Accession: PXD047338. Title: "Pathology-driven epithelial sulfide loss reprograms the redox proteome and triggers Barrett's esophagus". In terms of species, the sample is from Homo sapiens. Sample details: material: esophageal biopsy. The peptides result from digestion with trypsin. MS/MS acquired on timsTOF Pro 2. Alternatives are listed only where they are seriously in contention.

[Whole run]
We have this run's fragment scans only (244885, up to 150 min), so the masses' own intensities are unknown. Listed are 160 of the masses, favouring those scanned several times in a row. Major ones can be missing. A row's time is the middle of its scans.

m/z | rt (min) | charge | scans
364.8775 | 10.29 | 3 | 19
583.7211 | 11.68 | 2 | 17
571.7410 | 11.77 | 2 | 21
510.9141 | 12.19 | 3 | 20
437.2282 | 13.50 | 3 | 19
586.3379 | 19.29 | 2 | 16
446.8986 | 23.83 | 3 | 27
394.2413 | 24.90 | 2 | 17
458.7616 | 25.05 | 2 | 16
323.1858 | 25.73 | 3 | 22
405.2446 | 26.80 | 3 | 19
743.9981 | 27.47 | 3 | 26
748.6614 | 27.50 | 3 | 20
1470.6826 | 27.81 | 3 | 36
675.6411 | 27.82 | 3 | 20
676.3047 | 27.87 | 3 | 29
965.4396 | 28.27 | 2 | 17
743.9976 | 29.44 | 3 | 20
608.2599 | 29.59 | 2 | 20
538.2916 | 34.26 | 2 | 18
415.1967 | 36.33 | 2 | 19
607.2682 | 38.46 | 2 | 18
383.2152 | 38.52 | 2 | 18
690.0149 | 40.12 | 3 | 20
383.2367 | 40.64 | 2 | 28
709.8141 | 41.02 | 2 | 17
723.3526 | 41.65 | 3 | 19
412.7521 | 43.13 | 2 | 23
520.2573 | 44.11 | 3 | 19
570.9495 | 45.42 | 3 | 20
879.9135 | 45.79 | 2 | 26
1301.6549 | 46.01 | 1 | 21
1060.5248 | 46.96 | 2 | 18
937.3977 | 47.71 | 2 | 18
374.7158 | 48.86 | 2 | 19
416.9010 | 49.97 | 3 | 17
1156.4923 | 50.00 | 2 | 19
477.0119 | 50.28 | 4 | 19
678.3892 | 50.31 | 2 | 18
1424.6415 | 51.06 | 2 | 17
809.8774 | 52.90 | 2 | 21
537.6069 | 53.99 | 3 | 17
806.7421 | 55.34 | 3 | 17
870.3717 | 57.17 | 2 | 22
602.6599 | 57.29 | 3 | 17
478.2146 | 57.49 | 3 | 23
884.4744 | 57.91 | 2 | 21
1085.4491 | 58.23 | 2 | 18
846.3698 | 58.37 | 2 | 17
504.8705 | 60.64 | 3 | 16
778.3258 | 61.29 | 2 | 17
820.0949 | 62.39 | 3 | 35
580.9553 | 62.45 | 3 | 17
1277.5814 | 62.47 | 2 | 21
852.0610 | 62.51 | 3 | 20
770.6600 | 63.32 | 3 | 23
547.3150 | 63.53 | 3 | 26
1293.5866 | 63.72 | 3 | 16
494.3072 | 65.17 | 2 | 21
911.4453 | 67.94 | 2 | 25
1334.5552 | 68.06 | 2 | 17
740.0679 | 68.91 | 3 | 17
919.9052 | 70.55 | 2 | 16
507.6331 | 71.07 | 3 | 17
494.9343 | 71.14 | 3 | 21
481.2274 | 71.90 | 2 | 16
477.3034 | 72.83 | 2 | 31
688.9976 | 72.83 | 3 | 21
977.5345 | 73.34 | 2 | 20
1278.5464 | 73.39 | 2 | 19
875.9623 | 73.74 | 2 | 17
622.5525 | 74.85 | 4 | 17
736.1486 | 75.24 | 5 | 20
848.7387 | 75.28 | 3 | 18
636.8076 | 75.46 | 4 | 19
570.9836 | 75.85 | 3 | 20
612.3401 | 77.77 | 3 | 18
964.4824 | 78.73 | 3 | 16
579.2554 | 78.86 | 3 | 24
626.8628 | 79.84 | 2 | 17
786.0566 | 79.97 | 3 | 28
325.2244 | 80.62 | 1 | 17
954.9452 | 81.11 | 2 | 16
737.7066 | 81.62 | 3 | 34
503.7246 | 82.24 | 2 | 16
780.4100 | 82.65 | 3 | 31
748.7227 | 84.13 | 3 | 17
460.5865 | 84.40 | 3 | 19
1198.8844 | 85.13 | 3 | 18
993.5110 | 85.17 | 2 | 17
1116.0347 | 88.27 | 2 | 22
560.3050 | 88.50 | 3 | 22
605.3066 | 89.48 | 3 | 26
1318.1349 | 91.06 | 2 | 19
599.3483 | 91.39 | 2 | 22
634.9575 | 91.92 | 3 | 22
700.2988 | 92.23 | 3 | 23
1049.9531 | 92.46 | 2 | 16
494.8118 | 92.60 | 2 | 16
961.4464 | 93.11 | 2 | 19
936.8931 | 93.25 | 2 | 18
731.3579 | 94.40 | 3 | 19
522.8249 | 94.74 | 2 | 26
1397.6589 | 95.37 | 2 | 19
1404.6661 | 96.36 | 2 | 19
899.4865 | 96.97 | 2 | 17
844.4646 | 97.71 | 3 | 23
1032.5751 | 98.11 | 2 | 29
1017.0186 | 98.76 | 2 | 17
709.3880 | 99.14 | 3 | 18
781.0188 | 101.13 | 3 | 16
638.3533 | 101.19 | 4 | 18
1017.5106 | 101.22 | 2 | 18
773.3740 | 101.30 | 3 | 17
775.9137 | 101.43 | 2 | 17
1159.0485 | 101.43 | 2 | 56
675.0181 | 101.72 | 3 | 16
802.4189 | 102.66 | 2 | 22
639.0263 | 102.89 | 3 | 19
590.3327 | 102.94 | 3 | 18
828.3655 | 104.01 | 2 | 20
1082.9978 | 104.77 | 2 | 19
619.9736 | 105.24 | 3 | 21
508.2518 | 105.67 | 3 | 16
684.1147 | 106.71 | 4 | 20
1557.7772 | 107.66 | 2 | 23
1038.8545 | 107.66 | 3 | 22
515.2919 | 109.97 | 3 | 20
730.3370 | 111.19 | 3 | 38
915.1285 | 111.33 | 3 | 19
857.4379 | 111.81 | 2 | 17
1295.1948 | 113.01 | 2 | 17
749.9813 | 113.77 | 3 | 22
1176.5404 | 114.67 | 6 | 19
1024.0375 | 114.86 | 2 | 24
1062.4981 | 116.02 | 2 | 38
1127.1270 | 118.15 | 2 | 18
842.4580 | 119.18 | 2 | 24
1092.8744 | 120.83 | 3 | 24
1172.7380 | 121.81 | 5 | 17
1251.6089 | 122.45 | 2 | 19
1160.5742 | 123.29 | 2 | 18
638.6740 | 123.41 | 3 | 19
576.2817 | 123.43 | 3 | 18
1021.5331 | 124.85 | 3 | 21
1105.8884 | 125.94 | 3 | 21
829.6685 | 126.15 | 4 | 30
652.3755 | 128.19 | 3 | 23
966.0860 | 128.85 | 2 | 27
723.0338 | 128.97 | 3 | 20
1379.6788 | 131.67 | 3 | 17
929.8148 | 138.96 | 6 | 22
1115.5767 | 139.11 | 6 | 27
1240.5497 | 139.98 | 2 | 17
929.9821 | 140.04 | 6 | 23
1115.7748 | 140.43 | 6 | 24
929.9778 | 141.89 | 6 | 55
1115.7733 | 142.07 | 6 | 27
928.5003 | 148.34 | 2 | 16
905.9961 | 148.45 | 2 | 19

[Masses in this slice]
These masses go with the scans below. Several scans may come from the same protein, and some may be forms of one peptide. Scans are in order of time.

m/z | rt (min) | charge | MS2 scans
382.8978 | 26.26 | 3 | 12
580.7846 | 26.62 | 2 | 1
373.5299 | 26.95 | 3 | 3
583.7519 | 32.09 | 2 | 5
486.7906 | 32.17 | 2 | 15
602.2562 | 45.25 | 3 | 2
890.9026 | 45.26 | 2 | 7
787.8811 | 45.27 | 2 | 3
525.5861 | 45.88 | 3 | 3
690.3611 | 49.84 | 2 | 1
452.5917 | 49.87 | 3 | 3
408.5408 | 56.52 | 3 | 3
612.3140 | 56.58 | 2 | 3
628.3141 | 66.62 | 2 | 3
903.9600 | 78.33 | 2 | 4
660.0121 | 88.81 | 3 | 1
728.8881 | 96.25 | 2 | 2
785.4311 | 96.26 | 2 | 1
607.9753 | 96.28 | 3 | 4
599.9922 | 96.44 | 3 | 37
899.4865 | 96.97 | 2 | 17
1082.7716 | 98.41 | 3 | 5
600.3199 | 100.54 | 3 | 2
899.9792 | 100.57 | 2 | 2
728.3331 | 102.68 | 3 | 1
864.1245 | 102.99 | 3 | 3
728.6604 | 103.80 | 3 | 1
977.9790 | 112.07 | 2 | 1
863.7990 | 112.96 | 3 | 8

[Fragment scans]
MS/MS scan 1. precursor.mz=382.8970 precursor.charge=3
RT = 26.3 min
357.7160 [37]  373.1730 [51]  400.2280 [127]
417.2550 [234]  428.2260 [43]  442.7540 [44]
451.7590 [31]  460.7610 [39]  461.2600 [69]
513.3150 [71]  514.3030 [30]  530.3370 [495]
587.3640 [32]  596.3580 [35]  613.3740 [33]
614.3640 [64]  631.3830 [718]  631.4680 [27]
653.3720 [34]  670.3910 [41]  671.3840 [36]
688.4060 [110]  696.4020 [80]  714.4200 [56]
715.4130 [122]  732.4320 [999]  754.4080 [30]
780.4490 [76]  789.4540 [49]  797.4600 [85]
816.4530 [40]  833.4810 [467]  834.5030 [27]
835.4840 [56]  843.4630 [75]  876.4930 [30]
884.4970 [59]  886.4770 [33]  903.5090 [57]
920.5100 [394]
Proposed sequence: IISTTTLNKR (confidence 99%)
Protein: Keratin, type II cytoskeletal 4 (KRT4, P19013) (or a close relative), a common contaminant
Annotation: 417.2550 (y3), 530.3370 (y4), 631.3830 (y5), 732.4320 (y6), 833.4810 (y7), 920.5100 (y8), 460.7610 (y8++), 400.2280 (y3-NH3), 513.3150 (y4-NH3), 613.3740 (y5-H2O), 614.3640 (y5-NH3), 714.4200 (y6-H2O), 715.4130 (y6-NH3), 357.7160 (y6-H2O++), 816.4530 (y7-NH3), 451.7590 (y8-H2O++)

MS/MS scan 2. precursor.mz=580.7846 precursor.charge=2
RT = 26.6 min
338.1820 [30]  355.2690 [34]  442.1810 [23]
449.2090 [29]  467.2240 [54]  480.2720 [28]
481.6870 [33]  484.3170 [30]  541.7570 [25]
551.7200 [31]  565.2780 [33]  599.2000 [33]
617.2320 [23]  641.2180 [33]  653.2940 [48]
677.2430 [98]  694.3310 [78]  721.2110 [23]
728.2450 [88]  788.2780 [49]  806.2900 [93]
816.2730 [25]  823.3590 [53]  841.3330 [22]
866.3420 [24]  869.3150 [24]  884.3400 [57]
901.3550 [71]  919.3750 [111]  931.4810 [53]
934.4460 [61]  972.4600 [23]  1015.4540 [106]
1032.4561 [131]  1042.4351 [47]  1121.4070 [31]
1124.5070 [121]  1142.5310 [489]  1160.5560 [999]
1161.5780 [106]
Proposed sequence: KLLEGEEYR plus an aluminium ion in place of three protons (+23.958 Da), site not determined (confidence 90%)
Protein: Keratin, type II cytoskeletal 4 (KRT4, P19013) (or a close relative), a common contaminant
Annotation: 338.1820 (y2), 467.2240 (y3), 677.2430 (y5), 806.2900 (y6), 919.3750 (y7), 1032.4561 (y8), 355.2690 (b3), 484.3170 (b4), 694.3310 (b6), 449.2090 (y3-H2O), 788.2780 (y6-H2O), 901.3550 (y7-H2O), 1160.5560 (precursor)

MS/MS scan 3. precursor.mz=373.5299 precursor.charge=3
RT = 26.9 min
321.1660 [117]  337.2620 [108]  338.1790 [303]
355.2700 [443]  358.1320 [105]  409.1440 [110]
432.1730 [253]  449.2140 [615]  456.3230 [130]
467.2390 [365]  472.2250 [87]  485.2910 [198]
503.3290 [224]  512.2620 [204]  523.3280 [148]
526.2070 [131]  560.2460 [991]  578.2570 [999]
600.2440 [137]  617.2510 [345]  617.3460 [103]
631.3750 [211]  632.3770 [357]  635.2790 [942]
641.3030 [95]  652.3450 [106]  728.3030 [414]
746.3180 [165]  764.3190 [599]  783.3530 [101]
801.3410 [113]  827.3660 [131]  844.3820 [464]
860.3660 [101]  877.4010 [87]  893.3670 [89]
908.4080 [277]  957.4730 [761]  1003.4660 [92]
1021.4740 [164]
Compared with scan 2, this peptide measures about 41.99 Da lighter. Recurring here: that scan's b3 and y2. Shifted by that mass: scan 2's y6 to 764.3190, y7 to 877.4010.
Proposed sequence: KLLEGEE[Dehydrated]YR (confidence 80%); KLLEGE[Dehydrated]EYR (confidence 10%)
Protein: Keratin, type II cytoskeletal 4 (KRT4, P19013) (or a close relative), a common contaminant
Annotation (top candidate): 338.1790 (y2), 449.2140 (y3), 578.2570 (y4), 635.2790 (y5), 764.3190 (y6), 877.4010 (y7), 355.2700 (b3), 560.2460 (y4-H2O), 337.2620 (b3-H2O), 523.3280 (b5-H2O)

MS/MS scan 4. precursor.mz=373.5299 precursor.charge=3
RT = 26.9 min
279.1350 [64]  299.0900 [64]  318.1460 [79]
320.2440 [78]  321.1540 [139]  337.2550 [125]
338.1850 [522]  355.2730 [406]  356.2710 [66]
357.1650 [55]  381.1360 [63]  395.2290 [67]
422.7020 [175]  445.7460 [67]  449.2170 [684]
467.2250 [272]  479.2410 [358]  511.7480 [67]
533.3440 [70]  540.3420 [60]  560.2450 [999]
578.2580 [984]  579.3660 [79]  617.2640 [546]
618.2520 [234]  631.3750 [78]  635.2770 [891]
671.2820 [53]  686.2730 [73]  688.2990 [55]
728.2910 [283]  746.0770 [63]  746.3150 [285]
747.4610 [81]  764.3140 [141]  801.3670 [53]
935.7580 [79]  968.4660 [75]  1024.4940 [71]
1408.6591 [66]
Compared with scan 2, this peptide measures about 41.99 Da lighter. The peaks in common include scan 2's b3, y2 and y3. Moved by the same mass: that scan's y6 to 764.3140.
Proposed sequence: KLLEGE[Dehydrated]EYR (confidence 75%); KLLEGEE[Dehydrated]YR (confidence 10%)
Protein: Keratin, type II cytoskeletal 4 (KRT4, P19013) (or a close relative), a common contaminant
Annotation (top candidate): 338.1850 (y2), 467.2250 (y3), 578.2580 (y4), 635.2770 (y5), 318.1460 (y5++), 764.3140 (y6), 355.2730 (b3), 321.1540 (y2-NH3), 449.2170 (y3-H2O), 560.2450 (y4-H2O), 617.2640 (y5-H2O), 618.2520 (y5-NH3), 746.3150 (y6-H2O), 337.2550 (b3-H2O)

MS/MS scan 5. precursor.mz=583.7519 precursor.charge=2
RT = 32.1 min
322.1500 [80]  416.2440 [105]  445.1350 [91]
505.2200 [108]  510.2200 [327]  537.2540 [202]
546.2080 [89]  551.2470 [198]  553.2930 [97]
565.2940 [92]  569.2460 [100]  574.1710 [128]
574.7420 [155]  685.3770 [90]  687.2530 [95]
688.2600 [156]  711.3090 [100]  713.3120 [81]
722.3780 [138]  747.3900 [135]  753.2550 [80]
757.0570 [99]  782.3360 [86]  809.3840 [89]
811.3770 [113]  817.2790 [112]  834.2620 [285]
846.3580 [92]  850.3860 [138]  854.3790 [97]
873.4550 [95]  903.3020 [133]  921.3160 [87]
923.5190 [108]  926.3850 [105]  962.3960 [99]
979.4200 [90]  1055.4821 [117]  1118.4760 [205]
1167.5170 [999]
Proposed sequence: EYQELM[Oxidation]SVK plus an aluminium ion in place of three protons (+23.958 Da), site not determined (confidence 90%)
Protein: Keratin, type II cytoskeletal 4 (KRT4, P19013) (or a close relative), a common contaminant
Annotation: 722.3780 (y6), 445.1350 (b3), 574.1710 (b4), 687.2530 (b5), 921.3160 (b7), 817.2790 (b6-NH3), 903.3020 (b7-H2O), 574.7420 (precursor-H2O++)

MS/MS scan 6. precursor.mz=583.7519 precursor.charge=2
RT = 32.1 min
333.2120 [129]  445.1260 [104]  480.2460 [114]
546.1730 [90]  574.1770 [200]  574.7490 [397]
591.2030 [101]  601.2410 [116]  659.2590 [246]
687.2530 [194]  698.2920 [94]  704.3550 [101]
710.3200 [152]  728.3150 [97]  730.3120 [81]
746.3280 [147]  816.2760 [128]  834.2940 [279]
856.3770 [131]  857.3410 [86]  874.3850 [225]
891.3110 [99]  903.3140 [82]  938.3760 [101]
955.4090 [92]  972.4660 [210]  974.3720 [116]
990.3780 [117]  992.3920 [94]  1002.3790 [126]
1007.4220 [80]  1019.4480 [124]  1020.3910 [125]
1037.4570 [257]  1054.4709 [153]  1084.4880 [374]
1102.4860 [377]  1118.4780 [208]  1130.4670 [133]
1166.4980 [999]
Proposed sequence: EYQELM[Oxidation]SVK with an aluminium ion in place of three protons (+23.958 Da); the site is not settled (confidence 90%)
Protein: Keratin, type II cytoskeletal 4 (KRT4, P19013) (or a close relative), a common contaminant
Annotation: 333.2120 (y3), 480.2460 (y4), 746.3280 (y6), 874.3850 (y7), 1037.4570 (y8), 574.1770 (b4), 687.2530 (b5), 834.2940 (b6), 1020.3910 (b8), 728.3150 (y6-H2O), 856.3770 (y7-H2O), 1019.4480 (y8-H2O), 816.2760 (b6-H2O), 903.3140 (b7-H2O), 1002.3790 (b8-H2O), 546.1730 (a4), 659.2590 (a5), 992.3920 (a8), 574.7490 (precursor-H2O++), 1166.4980 (precursor), 445.1260 (int(YQE[Cation:Al]))

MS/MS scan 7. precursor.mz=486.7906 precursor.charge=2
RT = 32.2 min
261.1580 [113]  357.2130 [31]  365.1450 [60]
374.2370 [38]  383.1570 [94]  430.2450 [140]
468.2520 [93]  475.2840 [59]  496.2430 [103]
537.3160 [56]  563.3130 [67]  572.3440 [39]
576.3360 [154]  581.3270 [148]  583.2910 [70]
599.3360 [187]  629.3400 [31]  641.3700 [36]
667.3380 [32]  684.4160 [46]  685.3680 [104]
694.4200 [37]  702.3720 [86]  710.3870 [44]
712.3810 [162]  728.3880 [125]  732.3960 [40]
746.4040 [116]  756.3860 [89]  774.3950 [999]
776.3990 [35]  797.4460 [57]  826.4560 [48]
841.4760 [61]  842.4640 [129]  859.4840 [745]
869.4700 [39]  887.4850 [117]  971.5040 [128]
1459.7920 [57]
Proposed sequence: IIST[Dehydrated]TTLNK (confidence 45%); IIS[Dehydrated]TTTLNK (confidence 40%)
Protein: Keratin, type II cytoskeletal 4 (KRT4, P19013) (or a close relative), a common contaminant
Annotation (top candidate): 374.2370 (y3), 475.2840 (y4), 576.3360 (y5), 746.4040 (y7), 859.4840 (y8), 430.2450 (y8++), 599.3360 (b6), 826.4560 (b8), 357.2130 (y3-NH3), 728.3880 (y7-H2O), 841.4760 (y8-H2O), 842.4640 (y8-NH3), 581.3270 (b6-H2O)

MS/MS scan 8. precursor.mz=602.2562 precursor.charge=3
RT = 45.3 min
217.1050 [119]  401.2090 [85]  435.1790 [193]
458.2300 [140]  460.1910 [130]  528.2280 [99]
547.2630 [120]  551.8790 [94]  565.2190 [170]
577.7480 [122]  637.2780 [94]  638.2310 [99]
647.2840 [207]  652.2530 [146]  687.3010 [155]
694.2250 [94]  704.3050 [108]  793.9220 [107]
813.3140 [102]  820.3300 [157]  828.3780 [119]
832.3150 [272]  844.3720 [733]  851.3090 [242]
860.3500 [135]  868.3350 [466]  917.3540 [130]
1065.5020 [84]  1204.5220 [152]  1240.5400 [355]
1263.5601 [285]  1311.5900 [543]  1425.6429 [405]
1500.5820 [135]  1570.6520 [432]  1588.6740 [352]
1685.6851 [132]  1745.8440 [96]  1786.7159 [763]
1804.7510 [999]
Proposed sequence: TDYNASVSVPDSSGPER and an aluminium ion in place of three protons (+23.958 Da), position not fixed by the fragments (confidence 90%)
Protein: Heterogeneous nuclear ribonucleoprotein K (HNRNPK, P61978)
Annotation: 401.2090 (y3), 458.2300 (y4), 868.3350 (y8), 1240.5400 (y12), 1311.5900 (y13), 1425.6429 (y14), 1588.6740 (y15), 565.2190 (b5), 652.2530 (b6), 851.3090 (y8-NH3), 647.2840 (y13-H2O++), 704.3050 (y14-H2O++), 1570.6520 (y15-H2O), 1685.6851 (y16-H2O), 1804.7510 (precursor)

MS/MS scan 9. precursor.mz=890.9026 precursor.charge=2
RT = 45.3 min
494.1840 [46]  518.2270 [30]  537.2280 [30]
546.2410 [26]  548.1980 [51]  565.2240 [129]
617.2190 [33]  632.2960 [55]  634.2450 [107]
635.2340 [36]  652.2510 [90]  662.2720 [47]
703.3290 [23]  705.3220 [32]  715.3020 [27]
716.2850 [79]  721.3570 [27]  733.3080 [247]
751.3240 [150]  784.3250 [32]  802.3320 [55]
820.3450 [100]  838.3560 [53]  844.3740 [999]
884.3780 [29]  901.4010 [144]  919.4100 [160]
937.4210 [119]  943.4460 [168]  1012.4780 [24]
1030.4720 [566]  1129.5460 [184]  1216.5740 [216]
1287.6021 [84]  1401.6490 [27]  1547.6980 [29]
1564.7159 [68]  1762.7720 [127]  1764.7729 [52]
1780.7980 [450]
Compared with scan 8, the neutral mass is about 23.96 Da lighter. Recurring here: that scan's b5 and b6. Moved by the same mass: that scan's y8 to 844.3740, y12 to 1216.5740, y15 to 1564.7159.
Proposed sequence: TDYNASVSVPDSSGPER (confidence 99%)
Protein: Heterogeneous nuclear ribonucleoprotein K (HNRNPK, P61978)
Annotation: 632.2960 (y6), 844.3740 (y8), 943.4460 (y9), 1030.4720 (y10), 1129.5460 (y11), 1216.5740 (y12), 1287.6021 (y13), 1401.6490 (y14), 1564.7159 (y15), 494.1840 (b4), 565.2240 (b5), 652.2510 (b6), 751.3240 (b7), 838.3560 (b8), 937.4210 (b9), 1012.4780 (y10-H2O), 1547.6980 (y15-NH3), 548.1980 (b5-NH3), 634.2450 (b6-H2O), 635.2340 (b6-NH3), 733.3080 (b7-H2O), 820.3450 (b8-H2O), 919.4100 (b9-H2O), 537.2280 (a5), 1780.7980 (precursor)

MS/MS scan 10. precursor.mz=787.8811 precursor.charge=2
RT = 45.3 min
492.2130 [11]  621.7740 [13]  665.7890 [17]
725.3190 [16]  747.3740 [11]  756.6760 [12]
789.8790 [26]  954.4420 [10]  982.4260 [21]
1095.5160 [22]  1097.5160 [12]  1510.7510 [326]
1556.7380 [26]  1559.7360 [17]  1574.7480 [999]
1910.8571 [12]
Proposed sequence: M[Dioxidation]LREYQELM[Oxidation]SVK (confidence 40%)
Protein: Keratin, type II cytoskeletal 4 (KRT4, P19013) (or a close relative), a common contaminant, if the peptide is right
Annotation: 725.3190 (b5), 982.4260 (b7), 1095.5160 (b8), 621.7740 (b9++), 1574.7480 (precursor)

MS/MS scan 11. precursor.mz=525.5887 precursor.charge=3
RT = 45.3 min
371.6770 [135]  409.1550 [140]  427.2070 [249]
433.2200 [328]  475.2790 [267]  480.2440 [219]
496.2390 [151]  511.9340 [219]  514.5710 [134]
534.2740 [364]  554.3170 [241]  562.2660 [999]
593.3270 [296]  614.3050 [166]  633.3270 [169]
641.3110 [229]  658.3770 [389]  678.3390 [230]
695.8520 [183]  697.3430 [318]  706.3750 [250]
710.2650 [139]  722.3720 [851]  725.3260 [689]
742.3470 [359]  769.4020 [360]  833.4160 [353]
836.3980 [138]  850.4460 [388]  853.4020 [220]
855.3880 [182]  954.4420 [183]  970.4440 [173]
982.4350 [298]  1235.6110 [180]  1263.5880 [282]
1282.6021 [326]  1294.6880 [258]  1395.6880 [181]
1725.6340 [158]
Compared with scan 5, the neutral mass is about 408.26 Da heavier. Recurring here: that scan's y6. Moved by the same mass: that scan's b3 to 853.4020 (b6 here), b4 to 982.4350 (b7 here).
Proposed sequence: M[Dioxidation]LREYQELM[Oxidation]SVK (confidence 90%)
Protein: Keratin, type II cytoskeletal 4 (KRT4, P19013) (or a close relative), a common contaminant
Annotation: 480.2440 (y4), 593.3270 (y5), 722.3720 (y6), 850.4460 (y7), 706.3750 (y11++), 433.2200 (b3), 562.2660 (b4), 725.3260 (b5), 853.4020 (b6), 982.4350 (b7), 658.3770 (y6-CH4SO), 833.4160 (y7-NH3), 641.3110 (y10-NH3++)

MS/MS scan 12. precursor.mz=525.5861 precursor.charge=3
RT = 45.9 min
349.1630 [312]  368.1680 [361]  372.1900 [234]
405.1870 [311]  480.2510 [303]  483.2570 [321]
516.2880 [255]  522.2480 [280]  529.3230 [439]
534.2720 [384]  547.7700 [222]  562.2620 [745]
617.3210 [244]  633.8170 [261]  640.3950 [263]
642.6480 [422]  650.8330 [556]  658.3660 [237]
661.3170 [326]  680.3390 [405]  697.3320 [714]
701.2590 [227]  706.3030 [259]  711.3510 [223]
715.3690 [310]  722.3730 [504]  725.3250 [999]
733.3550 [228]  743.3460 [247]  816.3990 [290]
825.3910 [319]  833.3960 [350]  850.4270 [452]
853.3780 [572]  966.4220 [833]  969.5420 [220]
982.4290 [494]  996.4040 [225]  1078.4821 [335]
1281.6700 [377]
Proposed sequence: M[Dioxidation]LREYQELM[Oxidation]SVK (confidence 35%)
Protein: Keratin, type II cytoskeletal 4 (KRT4, P19013) (or a close relative), a common contaminant, if the peptide is right
Annotation: 480.2510 (y4), 722.3730 (y6), 850.4270 (y7), 562.2620 (b4), 725.3250 (b5), 853.3780 (b6), 982.4290 (b7), 833.3960 (y7-NH3), 1078.4821 (b8-NH3), 706.3030 (b11-NH3++), 697.3320 (a5), 825.3910 (a6)

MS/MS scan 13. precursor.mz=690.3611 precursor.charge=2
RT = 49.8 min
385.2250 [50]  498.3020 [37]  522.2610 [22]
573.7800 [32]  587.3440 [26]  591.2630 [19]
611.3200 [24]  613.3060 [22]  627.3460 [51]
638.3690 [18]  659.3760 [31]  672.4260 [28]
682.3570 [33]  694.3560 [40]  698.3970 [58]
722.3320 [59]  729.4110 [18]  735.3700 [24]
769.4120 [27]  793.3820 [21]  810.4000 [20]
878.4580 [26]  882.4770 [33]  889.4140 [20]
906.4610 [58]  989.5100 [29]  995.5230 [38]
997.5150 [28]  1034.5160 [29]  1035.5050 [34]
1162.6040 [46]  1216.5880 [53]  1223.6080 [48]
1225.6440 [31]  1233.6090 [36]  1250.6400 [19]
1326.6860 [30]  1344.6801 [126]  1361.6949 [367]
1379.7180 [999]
Proposed sequence: no peptide assigned

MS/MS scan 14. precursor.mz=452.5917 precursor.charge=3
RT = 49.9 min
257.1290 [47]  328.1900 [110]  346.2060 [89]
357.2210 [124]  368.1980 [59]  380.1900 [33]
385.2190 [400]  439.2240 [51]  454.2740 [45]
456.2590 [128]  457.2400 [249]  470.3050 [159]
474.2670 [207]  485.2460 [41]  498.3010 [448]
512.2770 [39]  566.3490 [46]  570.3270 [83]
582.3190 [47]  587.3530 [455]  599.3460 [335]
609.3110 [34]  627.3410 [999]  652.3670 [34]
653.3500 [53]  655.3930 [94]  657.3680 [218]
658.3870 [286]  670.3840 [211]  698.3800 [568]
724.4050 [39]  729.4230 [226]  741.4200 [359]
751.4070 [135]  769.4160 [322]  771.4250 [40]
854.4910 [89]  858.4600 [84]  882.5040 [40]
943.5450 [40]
Proposed sequence: RVELEAALQQAK (confidence 99%)
Protein: Keratin, type II cytoskeletal 4 (KRT4, P19013) (or a close relative), a common contaminant
Annotation: 346.2060 (y3), 474.2670 (y4), 587.3530 (y5), 658.3870 (y6), 729.4230 (y7), 858.4600 (y8), 385.2190 (b3), 498.3010 (b4), 627.3410 (b5), 698.3800 (b6), 769.4160 (b7), 882.5040 (b8), 457.2400 (y4-NH3), 570.3270 (y5-NH3), 368.1980 (b3-NH3), 751.4070 (b7-H2O), 357.2210 (a3), 470.3050 (a4), 599.3460 (a5), 670.3840 (a6), 741.4200 (a7)

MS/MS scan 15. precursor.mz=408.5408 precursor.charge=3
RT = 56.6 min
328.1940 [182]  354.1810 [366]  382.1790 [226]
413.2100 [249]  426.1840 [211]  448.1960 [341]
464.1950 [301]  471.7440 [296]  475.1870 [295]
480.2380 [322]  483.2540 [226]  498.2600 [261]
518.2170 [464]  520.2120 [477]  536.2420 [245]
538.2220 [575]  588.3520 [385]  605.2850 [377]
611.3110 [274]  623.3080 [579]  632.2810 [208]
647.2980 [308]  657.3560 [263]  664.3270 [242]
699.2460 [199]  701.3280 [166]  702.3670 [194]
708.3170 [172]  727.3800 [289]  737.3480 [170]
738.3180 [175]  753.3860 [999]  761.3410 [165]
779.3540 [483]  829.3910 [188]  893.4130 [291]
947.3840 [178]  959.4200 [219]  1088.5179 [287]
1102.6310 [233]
Proposed sequence: unknown

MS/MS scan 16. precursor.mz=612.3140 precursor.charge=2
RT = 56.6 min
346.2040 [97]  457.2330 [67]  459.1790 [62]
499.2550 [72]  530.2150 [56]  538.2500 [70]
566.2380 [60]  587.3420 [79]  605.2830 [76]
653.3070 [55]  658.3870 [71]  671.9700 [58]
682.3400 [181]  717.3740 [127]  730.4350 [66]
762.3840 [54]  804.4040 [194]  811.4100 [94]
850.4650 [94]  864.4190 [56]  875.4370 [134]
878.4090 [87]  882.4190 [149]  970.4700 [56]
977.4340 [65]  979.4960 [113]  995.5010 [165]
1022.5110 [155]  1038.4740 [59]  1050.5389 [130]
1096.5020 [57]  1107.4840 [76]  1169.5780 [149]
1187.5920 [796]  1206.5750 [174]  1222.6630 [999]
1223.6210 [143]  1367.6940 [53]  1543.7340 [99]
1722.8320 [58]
Compared with scan 14, the neutral mass is about 132.14 Da lighter. The peaks in common include scan 14's y3, y5 and y6. Shifted by that mass: that scan's b6 to 566.2380 (b5 here).
Proposed sequence: VELEAALQQAK and an aluminium ion in place of three protons (+23.958 Da), position not fixed by the fragments (confidence 90%)
Protein: Keratin, type II cytoskeletal 4 (KRT4, P19013) (or a close relative), a common contaminant
Annotation: 346.2040 (y3), 587.3420 (y5), 658.3870 (y6), 882.4190 (y8), 995.5010 (y9), 566.2380 (b5), 878.4090 (b8), 457.2330 (y4-NH3), 864.4190 (y8-H2O)

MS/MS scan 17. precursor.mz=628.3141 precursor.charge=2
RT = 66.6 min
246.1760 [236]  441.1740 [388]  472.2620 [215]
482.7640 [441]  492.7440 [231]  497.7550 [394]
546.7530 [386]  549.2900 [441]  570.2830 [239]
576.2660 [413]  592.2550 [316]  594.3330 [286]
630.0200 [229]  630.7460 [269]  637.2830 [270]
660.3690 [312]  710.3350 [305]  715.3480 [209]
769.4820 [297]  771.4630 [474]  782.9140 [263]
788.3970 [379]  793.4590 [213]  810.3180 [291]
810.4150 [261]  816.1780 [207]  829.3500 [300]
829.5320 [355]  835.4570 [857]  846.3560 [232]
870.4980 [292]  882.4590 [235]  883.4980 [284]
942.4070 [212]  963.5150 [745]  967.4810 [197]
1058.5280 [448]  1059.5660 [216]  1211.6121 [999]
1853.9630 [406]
Proposed sequence: EYQELM[Oxidation]SVKL (confidence 40%)
Protein: Keratin, type II cytoskeletal 4 (KRT4, P19013) (or a close relative), a common contaminant, if the peptide is right
Annotation: 835.4570 (y7), 963.5150 (y8), 810.3180 (b6), 771.4630 (y7-CH4SO)

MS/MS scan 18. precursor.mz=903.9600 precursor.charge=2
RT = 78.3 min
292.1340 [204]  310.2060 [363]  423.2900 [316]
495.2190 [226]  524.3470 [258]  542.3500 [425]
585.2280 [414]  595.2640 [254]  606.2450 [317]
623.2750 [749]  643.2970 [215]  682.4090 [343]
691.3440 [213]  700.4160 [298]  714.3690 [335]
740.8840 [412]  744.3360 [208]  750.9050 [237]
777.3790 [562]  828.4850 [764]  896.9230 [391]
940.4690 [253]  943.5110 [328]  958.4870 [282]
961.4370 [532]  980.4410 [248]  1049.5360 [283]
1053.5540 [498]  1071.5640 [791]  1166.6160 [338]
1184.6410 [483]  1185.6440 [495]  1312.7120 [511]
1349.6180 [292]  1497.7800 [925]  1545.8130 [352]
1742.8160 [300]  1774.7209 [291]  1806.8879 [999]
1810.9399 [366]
Proposed sequence: IITITGTQDQIQNAQY (confidence 99%)
Protein: Heterogeneous nuclear ribonucleoprotein K (HNRNPK, P61978)
Annotation: 495.2190 (y4), 623.2750 (y5), 542.3500 (b5), 700.4160 (b7), 828.4850 (b8), 943.5110 (b9), 1071.5640 (b10), 1184.6410 (b11), 1312.7120 (b12), 1497.7800 (b14), 606.2450 (y5-NH3), 961.4370 (y8-H2O), 1349.6180 (y12-NH3), 423.2900 (b4-H2O), 524.3470 (b5-H2O), 682.4090 (b7-H2O), 1053.5540 (b10-H2O), 1185.6440 (b11 isotope)

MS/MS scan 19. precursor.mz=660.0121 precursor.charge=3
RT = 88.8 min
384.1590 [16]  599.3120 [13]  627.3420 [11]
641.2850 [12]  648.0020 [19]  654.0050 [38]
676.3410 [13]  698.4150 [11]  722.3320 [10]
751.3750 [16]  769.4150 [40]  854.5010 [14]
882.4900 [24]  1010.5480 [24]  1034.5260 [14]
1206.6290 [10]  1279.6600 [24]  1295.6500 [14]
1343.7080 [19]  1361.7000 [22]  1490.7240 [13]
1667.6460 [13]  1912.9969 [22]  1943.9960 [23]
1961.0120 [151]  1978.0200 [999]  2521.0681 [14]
Proposed sequence: RVELEAALQQAKEELAR + an aluminium ion in place of three protons (+23.958 Da) (site open) (confidence 40%)
Protein: Keratin, type II cytoskeletal 4 (KRT4, P19013) (or a close relative), a common contaminant, if the peptide is right
Annotation: 641.2850 (y5), 676.3410 (y12++), 627.3420 (b5), 769.4150 (b7), 882.4900 (b8), 1010.5480 (b9), 1490.7240 (b13), 751.3750 (y6-H2O), 854.5010 (a8), 654.0050 (precursor-H2O+++), 1978.0200 (precursor)

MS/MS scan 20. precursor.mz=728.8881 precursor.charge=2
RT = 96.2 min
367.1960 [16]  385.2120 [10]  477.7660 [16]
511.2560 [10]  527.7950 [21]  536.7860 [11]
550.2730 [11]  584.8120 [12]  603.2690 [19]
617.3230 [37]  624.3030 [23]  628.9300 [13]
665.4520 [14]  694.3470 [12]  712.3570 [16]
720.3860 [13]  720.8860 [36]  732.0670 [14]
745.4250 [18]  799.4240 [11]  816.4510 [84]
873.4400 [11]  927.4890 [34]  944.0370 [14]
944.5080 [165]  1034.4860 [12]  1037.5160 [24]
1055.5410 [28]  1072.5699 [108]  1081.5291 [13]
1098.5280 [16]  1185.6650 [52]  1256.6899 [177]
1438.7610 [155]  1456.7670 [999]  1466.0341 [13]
Proposed sequence: EAALQQAKEELAR (confidence 99%)
Protein: Keratin, type II cytoskeletal 4 (KRT4, P19013) (or a close relative), a common contaminant
Annotation: 617.3230 (y5), 745.4250 (y6), 816.4510 (y7), 944.5080 (y8), 1072.5699 (y9), 536.7860 (y9++), 1185.6650 (y10), 1256.6899 (y11), 385.2120 (b4), 712.3570 (b7), 1098.5280 (b10), 799.4240 (y7-NH3), 927.4890 (y8-NH3), 1055.5410 (y9-NH3), 527.7950 (y9-H2O++), 584.8120 (y10-NH3++), 367.1960 (b4-H2O), 624.3030 (b6-NH3), 694.3470 (b7-H2O), 1081.5291 (b10-NH3), 720.3860 (precursor-NH3++), 1456.7670 (precursor)

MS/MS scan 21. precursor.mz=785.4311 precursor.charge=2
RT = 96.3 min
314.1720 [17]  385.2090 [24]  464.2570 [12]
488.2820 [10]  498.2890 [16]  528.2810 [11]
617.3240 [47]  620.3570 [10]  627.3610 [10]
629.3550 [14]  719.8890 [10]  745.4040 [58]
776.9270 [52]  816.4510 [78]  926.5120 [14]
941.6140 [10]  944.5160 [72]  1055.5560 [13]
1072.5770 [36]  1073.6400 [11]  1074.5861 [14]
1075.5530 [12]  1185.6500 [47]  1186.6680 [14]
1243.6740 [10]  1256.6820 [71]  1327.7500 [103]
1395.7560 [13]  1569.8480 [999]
Against scan 20, the neutral mass is about 113.09 Da heavier. The peaks in common include that scan's y5, y7, y8, y9, y10 and y11. Shifted by that mass: scan 20's b4 to 498.2890 (b5 here).
Proposed sequence: LEAALQQAKEELAR (confidence 99%)
Protein: Keratin, type II cytoskeletal 4 (KRT4, P19013) (or a close relative), a common contaminant
Annotation: 488.2820 (y4), 617.3240 (y5), 816.4510 (y7), 944.5160 (y8), 1072.5770 (y9), 1185.6500 (y10), 1256.6820 (y11), 1327.7500 (y12), 314.1720 (b3), 385.2090 (b4), 498.2890 (b5), 1395.7560 (b13), 926.5120 (y8-H2O), 464.2570 (y8-NH3++), 1055.5560 (y9-NH3), 528.2810 (y9-NH3++), 719.8890 (y13-H2O++), 776.9270 (precursor-NH3++), 1569.8480 (precursor)

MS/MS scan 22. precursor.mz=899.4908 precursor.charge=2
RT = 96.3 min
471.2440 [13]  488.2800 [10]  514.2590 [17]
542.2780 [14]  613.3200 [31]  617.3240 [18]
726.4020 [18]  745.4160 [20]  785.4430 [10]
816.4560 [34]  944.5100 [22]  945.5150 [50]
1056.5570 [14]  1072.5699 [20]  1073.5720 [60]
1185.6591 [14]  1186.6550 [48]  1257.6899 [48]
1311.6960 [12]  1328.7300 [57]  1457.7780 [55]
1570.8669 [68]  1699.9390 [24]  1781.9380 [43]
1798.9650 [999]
Relative to scan 21, the neutral mass is about 228.12 Da heavier. Shared peaks include that scan's y4, y5, y7, y8, y9 and y10. Shifted by that mass: scan 21's b3 to 542.2780 (b5 here), b4 to 613.3200 (b6 here), b5 to 726.4020 (b7 here).
Proposed sequence: VELEAALQQAKEELAR (confidence 90%)
Protein: Keratin, type II cytoskeletal 4 (KRT4, P19013) (or a close relative), a common contaminant
Annotation: 488.2800 (y4), 617.3240 (y5), 745.4160 (y6), 816.4560 (y7), 944.5100 (y8), 1072.5699 (y9), 1185.6591 (y10), 785.4430 (y14++), 471.2440 (b4), 542.2780 (b5), 613.3200 (b6), 726.4020 (b7)

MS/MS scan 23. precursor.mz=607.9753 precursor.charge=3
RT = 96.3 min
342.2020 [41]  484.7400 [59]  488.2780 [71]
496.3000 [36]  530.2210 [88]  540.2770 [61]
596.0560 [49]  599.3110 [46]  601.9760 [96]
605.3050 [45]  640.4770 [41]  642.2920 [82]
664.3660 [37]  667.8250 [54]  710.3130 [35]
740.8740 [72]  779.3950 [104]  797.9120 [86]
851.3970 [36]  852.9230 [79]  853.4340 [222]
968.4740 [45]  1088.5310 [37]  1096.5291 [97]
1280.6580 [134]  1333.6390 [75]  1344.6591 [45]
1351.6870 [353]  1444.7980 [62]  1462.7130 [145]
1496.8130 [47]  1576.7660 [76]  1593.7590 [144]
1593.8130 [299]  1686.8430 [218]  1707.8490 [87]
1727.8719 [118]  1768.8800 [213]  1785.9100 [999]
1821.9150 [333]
Proposed sequence: VELEAALQQAKEELAR with an aluminium ion in place of three protons (+23.958 Da); the site is not settled (confidence 90%)
Protein: Keratin, type II cytoskeletal 4 (KRT4, P19013) (or a close relative), a common contaminant
Annotation: 488.2780 (y4), 968.4740 (y8), 484.7400 (y8++), 1096.5291 (y9), 605.3050 (y10++), 1280.6580 (y11), 1351.6870 (y12), 740.8740 (y13++), 1593.8130 (y14), 342.2020 (b3), 667.8250 (b12++), 1576.7660 (b14), 1462.7130 (y13-H2O), 852.9230 (y15-H2O++), 853.4340 (y15-NH3++), 601.9760 (precursor-H2O+++), 1821.9150 (precursor)

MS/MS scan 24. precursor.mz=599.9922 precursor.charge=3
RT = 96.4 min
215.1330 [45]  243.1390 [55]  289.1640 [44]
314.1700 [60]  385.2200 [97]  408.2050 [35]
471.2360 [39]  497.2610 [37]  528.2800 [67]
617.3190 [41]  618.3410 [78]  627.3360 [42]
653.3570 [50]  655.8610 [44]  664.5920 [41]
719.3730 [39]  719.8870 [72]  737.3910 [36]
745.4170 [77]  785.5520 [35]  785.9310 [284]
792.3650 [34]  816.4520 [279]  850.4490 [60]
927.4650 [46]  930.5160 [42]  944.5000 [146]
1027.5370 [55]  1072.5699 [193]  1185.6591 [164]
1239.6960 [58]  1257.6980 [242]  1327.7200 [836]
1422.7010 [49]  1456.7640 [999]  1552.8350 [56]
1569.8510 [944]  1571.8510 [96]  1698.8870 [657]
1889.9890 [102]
The same neutral mass as scan 22, in a different charge state and at about the same time. Shared peaks include scan 22's b4, y5, y6, y7, y8, y9 and y10.
Proposed sequence: VELEAALQQAKEELAR (confidence 99%)
Protein: Keratin, type II cytoskeletal 4 (KRT4, P19013) (or a close relative), a common contaminant
Annotation: 617.3190 (y5), 745.4170 (y6), 816.4520 (y7), 944.5000 (y8), 1072.5699 (y9), 1185.6591 (y10), 1327.7200 (y12), 1456.7640 (y13), 1569.8510 (y14), 1698.8870 (y15), 471.2360 (b4), 1552.8350 (b14), 927.4650 (y8-NH3), 528.2800 (y9-NH3++), 655.8610 (y12-NH3++), 719.8870 (y13-H2O++), 1422.7010 (b13-NH3), 314.1700 (int(LEA))

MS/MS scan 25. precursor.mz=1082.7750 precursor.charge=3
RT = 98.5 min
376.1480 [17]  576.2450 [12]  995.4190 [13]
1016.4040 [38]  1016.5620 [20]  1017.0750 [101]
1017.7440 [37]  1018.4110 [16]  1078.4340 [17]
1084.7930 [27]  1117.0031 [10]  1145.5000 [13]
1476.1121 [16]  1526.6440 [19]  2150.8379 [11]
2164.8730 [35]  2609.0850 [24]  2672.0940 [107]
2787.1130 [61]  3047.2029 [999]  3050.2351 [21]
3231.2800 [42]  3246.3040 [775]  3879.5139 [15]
Proposed sequence: AQPYDPNFYDETYDYGGFTM[Oxidation]M[Oxidation]FDDRR (confidence 60%)
Protein: Heterogeneous nuclear ribonucleoprotein K (HNRNPK, P61978), if the peptide is right
Annotation: 1018.4110 (y16++), 2150.8379 (y17), 2672.0940 (y21), 2787.1130 (y22), 3047.2029 (y24), 1016.4040 (y24+++), 3246.3040 (precursor), 376.1480 (int(PYD))

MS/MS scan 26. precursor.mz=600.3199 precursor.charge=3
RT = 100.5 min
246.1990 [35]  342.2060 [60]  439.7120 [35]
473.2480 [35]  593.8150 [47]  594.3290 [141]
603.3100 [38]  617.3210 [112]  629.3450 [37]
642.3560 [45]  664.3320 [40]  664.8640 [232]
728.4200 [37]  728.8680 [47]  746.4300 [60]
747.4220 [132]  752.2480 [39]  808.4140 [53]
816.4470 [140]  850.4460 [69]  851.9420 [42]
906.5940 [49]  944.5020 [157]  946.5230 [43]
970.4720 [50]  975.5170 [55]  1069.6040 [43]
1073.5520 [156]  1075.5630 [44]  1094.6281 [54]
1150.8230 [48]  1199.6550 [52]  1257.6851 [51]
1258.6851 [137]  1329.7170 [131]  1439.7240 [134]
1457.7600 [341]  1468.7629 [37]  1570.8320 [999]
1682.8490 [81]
Against scan 22, this peptide measures about 0.97 Da heavier. Recurring here: that scan's y5, y7 and y8. Shifted by that mass: scan 22's y9 to 1073.5520.
Proposed sequence: VELEAALQ[Deamidated]QAKEELAR (confidence 75%); VELEAALQQ[Deamidated]AKEELAR (confidence 25%)
Protein: Keratin, type II cytoskeletal 4 (KRT4, P19013) (or a close relative), a common contaminant
Annotation (top candidate): 617.3210 (y5), 816.4470 (y7), 944.5020 (y8), 1073.5520 (y9), 593.8150 (y10++), 1257.6851 (y11), 629.3450 (y11++), 664.8640 (y12++), 1457.7600 (y13), 1570.8320 (y14), 850.4460 (y15++), 342.2060 (b3), 1439.7240 (y13-H2O), 1682.8490 (y15-NH3), 594.3290 (precursor-H2O+++)

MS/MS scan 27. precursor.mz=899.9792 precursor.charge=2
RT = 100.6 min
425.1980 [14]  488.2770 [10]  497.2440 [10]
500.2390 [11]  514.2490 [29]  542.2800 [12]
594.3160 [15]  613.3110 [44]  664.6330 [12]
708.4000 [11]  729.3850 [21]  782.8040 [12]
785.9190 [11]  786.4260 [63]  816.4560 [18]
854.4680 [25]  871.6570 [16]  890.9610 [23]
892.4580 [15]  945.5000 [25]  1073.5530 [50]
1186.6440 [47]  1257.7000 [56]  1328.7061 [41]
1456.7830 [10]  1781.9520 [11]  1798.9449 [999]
Relative to scan 22, the neutral mass is about 0.98 Da heavier. The peaks in common include that scan's b5, b6, y4 and y7. Shifted by that mass, divided by the ion's charge: scan 22's y8 to 945.5000, y9 to 1073.5530, y10 to 1186.6440, y14++ to 785.9190.
Proposed sequence: VELEAALQQ[Deamidated]AKEELAR (confidence 98%)
Protein: Keratin, type II cytoskeletal 4 (KRT4, P19013) (or a close relative), a common contaminant
Annotation: 488.2770 (y4), 816.4560 (y7), 945.5000 (y8), 1073.5530 (y9), 1186.6440 (y10), 1257.7000 (y11), 1328.7061 (y12), 729.3850 (y13++), 785.9190 (y14++), 542.2800 (b5), 613.3110 (b6), 854.4680 (b8), 708.4000 (b7-H2O), 890.9610 (precursor-H2O++), 1798.9449 (precursor)

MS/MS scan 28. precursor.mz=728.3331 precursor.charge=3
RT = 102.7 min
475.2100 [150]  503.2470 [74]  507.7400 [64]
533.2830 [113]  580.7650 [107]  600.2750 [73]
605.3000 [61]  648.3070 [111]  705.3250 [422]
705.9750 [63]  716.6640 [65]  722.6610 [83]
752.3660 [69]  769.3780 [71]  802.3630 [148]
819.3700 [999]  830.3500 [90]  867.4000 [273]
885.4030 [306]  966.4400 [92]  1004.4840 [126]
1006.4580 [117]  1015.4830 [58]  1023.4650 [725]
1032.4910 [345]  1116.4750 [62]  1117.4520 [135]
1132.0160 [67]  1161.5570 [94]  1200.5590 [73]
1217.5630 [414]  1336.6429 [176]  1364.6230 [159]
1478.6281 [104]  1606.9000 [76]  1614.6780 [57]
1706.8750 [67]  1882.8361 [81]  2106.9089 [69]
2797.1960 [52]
Proposed sequence: EGLVHSFDFQGFNGDWTAR (confidence 90%)
Protein: Ammonium transporter Rh type C (RHCG, Q9UBD6)
Annotation: 533.2830 (y4), 648.3070 (y5), 705.3250 (y6), 819.3700 (y7), 966.4400 (y8), 1023.4650 (y9), 885.4030 (b8), 1032.4910 (b9), 580.7650 (b10++), 1217.5630 (b11), 1364.6230 (b12), 802.3630 (y7-NH3), 475.2100 (y8-NH3++), 605.3000 (b6-H2O), 752.3660 (b7-H2O), 867.4000 (b8-H2O), 507.7400 (b9-H2O++), 600.2750 (b11-H2O++), 1004.4840 (a9), 722.6610 (precursor-NH3+++)

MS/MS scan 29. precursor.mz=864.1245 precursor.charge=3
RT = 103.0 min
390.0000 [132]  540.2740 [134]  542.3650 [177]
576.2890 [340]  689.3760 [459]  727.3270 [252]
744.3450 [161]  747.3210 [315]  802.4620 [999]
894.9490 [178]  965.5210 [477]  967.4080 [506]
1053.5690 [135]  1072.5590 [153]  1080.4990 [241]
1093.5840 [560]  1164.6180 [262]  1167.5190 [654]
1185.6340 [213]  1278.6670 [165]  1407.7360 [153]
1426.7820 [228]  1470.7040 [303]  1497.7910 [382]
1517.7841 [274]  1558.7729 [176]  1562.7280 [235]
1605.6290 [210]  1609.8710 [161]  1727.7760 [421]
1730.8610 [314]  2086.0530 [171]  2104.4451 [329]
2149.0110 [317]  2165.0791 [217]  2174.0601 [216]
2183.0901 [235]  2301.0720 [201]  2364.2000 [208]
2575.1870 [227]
Proposed sequence: IITITGTQDQIQNAQYLLQN[Deamidated]SVK (confidence 60%); IITITGTQDQIQNAQYLLQ[Deamidated]NSVK (confidence 25%)
Protein: Heterogeneous nuclear ribonucleoprotein K (HNRNPK, P61978)
Annotation (top candidate): 576.2890 (y5), 689.3760 (y6), 802.4620 (y7), 965.5210 (y8), 1093.5840 (y9), 1164.6180 (y10), 1278.6670 (y11), 2364.2000 (y21), 542.3650 (b5), 1426.7820 (b13), 1497.7910 (b14), 1053.5690 (b10-H2O)

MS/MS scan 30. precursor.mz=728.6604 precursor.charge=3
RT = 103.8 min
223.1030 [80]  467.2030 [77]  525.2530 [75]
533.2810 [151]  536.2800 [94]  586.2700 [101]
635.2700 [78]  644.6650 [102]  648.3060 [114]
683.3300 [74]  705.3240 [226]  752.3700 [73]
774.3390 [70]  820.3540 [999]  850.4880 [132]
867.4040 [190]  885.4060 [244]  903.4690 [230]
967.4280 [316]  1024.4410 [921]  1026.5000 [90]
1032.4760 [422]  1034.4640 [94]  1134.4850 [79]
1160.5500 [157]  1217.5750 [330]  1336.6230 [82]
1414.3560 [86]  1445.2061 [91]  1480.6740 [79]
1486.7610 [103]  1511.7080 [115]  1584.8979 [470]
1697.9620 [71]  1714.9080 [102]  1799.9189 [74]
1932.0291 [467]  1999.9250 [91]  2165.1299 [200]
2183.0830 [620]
Against scan 28, the neutral mass is about 0.98 Da heavier. The peaks in common include that scan's b8, b9, y4, y5 and y6. Moved by the same mass: that scan's y7 to 820.3540, y8 to 967.4280, y9 to 1024.4410.
Proposed sequence: EGLVHSFDFQGFN[Deamidated]GDWTAR (confidence 99%)
Protein: Ammonium transporter Rh type C (RHCG, Q9UBD6)
Annotation: 533.2810 (y4), 648.3060 (y5), 705.3240 (y6), 820.3540 (y7), 967.4280 (y8), 1024.4410 (y9), 536.2800 (b5), 885.4060 (b8), 1032.4760 (b9), 1134.4850 (y10-H2O), 752.3700 (b7-H2O), 867.4040 (b8-H2O)

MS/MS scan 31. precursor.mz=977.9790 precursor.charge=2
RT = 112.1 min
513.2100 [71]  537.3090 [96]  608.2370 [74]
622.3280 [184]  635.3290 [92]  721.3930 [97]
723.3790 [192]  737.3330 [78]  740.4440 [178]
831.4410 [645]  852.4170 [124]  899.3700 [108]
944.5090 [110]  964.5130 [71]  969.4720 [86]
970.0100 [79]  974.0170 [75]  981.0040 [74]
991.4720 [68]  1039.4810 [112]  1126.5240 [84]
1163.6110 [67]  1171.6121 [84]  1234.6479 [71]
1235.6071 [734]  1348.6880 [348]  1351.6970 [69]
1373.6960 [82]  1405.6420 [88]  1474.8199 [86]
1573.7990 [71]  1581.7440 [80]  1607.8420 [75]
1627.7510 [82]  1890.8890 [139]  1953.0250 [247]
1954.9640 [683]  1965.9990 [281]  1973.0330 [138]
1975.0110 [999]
Proposed sequence: EM[Oxidation]AM[Oxidation]LIAQALQTINYGR (confidence 90%)
Protein: Inositol monophosphatase 2 (IMPA2, O14732)
Annotation: 622.3280 (y5), 723.3790 (y6), 964.5130 (y8), 1163.6110 (y10), 1234.6479 (y11), 1607.8420 (y14), 608.2370 (b5), 991.4720 (b9), 831.4410 (y15-NH3++), 969.4720 (precursor-NH3++), 1954.9640 (precursor)

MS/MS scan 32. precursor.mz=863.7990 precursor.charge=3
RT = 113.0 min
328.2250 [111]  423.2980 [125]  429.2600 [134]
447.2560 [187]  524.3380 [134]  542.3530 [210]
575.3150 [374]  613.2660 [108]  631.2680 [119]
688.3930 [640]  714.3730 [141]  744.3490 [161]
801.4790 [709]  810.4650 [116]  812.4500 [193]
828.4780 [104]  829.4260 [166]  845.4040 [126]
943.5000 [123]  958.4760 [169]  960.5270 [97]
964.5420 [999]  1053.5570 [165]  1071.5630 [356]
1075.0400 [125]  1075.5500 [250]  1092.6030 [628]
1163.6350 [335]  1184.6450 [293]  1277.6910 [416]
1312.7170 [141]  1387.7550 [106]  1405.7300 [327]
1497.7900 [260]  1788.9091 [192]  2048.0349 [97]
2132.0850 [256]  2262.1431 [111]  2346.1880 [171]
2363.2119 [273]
Compared with scan 18, the neutral mass is about 782.47 Da heavier. Recurring here: that scan's b5, b8, b9, b10, b11, b12 and b14. Shifted by that mass: that scan's y4 to 1277.6910 (y11 here), y5 to 1405.7300 (y12 here).
Proposed sequence: IITITGTQDQIQNAQYLLQNSVK (confidence 99%)
Protein: Heterogeneous nuclear ribonucleoprotein K (HNRNPK, P61978)
Annotation: 447.2560 (y4), 575.3150 (y5), 688.3930 (y6), 801.4790 (y7), 964.5420 (y8), 1092.6030 (y9), 1163.6350 (y10), 1277.6910 (y11), 1405.7300 (y12), 2048.0349 (y18), 1075.0400 (y19++), 2262.1431 (y20), 2363.2119 (y21), 328.2250 (b3), 542.3530 (b5), 828.4780 (b8), 943.5000 (b9), 1071.5630 (b10), 1184.6450 (b11), 1312.7170 (b12), 1497.7900 (b14), 1788.9091 (b16), 2132.0850 (y19-NH3), 2346.1880 (y21-NH3), 423.2980 (b4-H2O), 524.3380 (b5-H2O), 810.4650 (b8-H2O), 1053.5570 (b10-H2O), 1075.5500 (y19++ isotope)

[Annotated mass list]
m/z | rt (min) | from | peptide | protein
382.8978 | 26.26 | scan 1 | IISTTTLNKR | KRT4 (or a close relative), a contaminant
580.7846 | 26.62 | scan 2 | KLLEGEEYR, carrying an aluminium ion in place of three protons (+23.958 Da) at an undetermined site | KRT4 (or a close relative), a contaminant
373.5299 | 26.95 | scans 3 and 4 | KLLEGEE[Dehydrated]YR (site uncertain) | KRT4 (or a close relative), a contaminant
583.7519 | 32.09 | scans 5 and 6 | EYQELM[Oxidation]SVK plus an aluminium ion in place of three protons (+23.958 Da), site not determined | KRT4 (or a close relative), a contaminant
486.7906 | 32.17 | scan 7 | IIST[Dehydrated]TTLNK (site uncertain) | KRT4 (or a close relative), a contaminant
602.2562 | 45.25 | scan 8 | TDYNASVSVPDSSGPER plus an aluminium ion in place of three protons (+23.958 Da), site not determined | HNRNPK
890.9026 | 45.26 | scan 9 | TDYNASVSVPDSSGPER | HNRNPK
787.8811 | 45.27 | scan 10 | M[Dioxidation]LREYQELM[Oxidation]SVK (only a guess) | KRT4 (or a close relative), a contaminant, if the peptide is right
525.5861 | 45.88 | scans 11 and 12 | M[Dioxidation]LREYQELM[Oxidation]SVK | KRT4 (or a close relative), a contaminant
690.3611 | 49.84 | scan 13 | no label | -
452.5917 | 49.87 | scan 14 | RVELEAALQQAK | KRT4 (or a close relative), a contaminant
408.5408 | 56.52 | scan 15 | no label | -
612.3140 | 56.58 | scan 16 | VELEAALQQAK with an aluminium ion in place of three protons (+23.958 Da) (unlocalised) | KRT4 (or a close relative), a contaminant
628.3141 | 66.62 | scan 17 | EYQELM[Oxidation]SVKL (only a guess) | KRT4 (or a close relative), a contaminant, if the peptide is right
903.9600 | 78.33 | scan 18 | IITITGTQDQIQNAQY | HNRNPK
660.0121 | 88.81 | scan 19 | RVELEAALQQAKEELAR and an aluminium ion in place of three protons (+23.958 Da), position not fixed by the fragments (only a guess) | KRT4 (or a close relative), a contaminant, if the peptide is right
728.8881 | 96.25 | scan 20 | EAALQQAKEELAR | KRT4 (or a close relative), a contaminant
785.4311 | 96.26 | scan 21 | LEAALQQAKEELAR | KRT4 (or a close relative), a contaminant
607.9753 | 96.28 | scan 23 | VELEAALQQAKEELAR + an aluminium ion in place of three protons (+23.958 Da) (site open) | KRT4 (or a close relative), a contaminant
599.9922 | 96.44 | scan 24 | VELEAALQQAKEELAR | KRT4 (or a close relative), a contaminant
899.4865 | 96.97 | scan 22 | VELEAALQQAKEELAR | KRT4 (or a close relative), a contaminant
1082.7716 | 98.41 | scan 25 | AQPYDPNFYDETYDYGGFTM[Oxidation]M[Oxidation]FDDRR (uncertain) | HNRNPK, if the peptide is right
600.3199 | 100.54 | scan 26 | VELEAALQ[Deamidated]QAKEELAR (site uncertain) | KRT4 (or a close relative), a contaminant
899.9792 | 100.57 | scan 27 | VELEAALQQ[Deamidated]AKEELAR | KRT4 (or a close relative), a contaminant
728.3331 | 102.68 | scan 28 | EGLVHSFDFQGFNGDWTAR | RHCG
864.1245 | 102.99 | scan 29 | IITITGTQDQIQNAQYLLQN[Deamidated]SVK (site uncertain) | HNRNPK
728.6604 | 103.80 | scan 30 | EGLVHSFDFQGFN[Deamidated]GDWTAR | RHCG
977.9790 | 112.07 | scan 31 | EM[Oxidation]AM[Oxidation]LIAQALQTINYGR | IMPA2
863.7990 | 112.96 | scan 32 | IITITGTQDQIQNAQYLLQNSVK | HNRNPK

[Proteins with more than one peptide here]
- Scans 1, 2, 3, 4, 5, 6, 7, 11, 14, 16, 20, 21, 22, 23, 24, 26 and 27: 10 peptides of Keratin, type II cytoskeletal 4 (KRT4, P19013), a common contaminant. These scans cover residues 401-429, 441-449 and 510-519 of its 520 residues. 2 of the peptides could also come from a close relative. Scans 10, 12, 17 and 19 may belong here too.
- Scans 8, 9, 18, 29 and 32: 3 peptides of Heterogeneous nuclear ribonucleoprotein K (HNRNPK, P61978). These scans cover residues 70-86 and 434-456 of its 463 residues. Scan 25 may belong here too.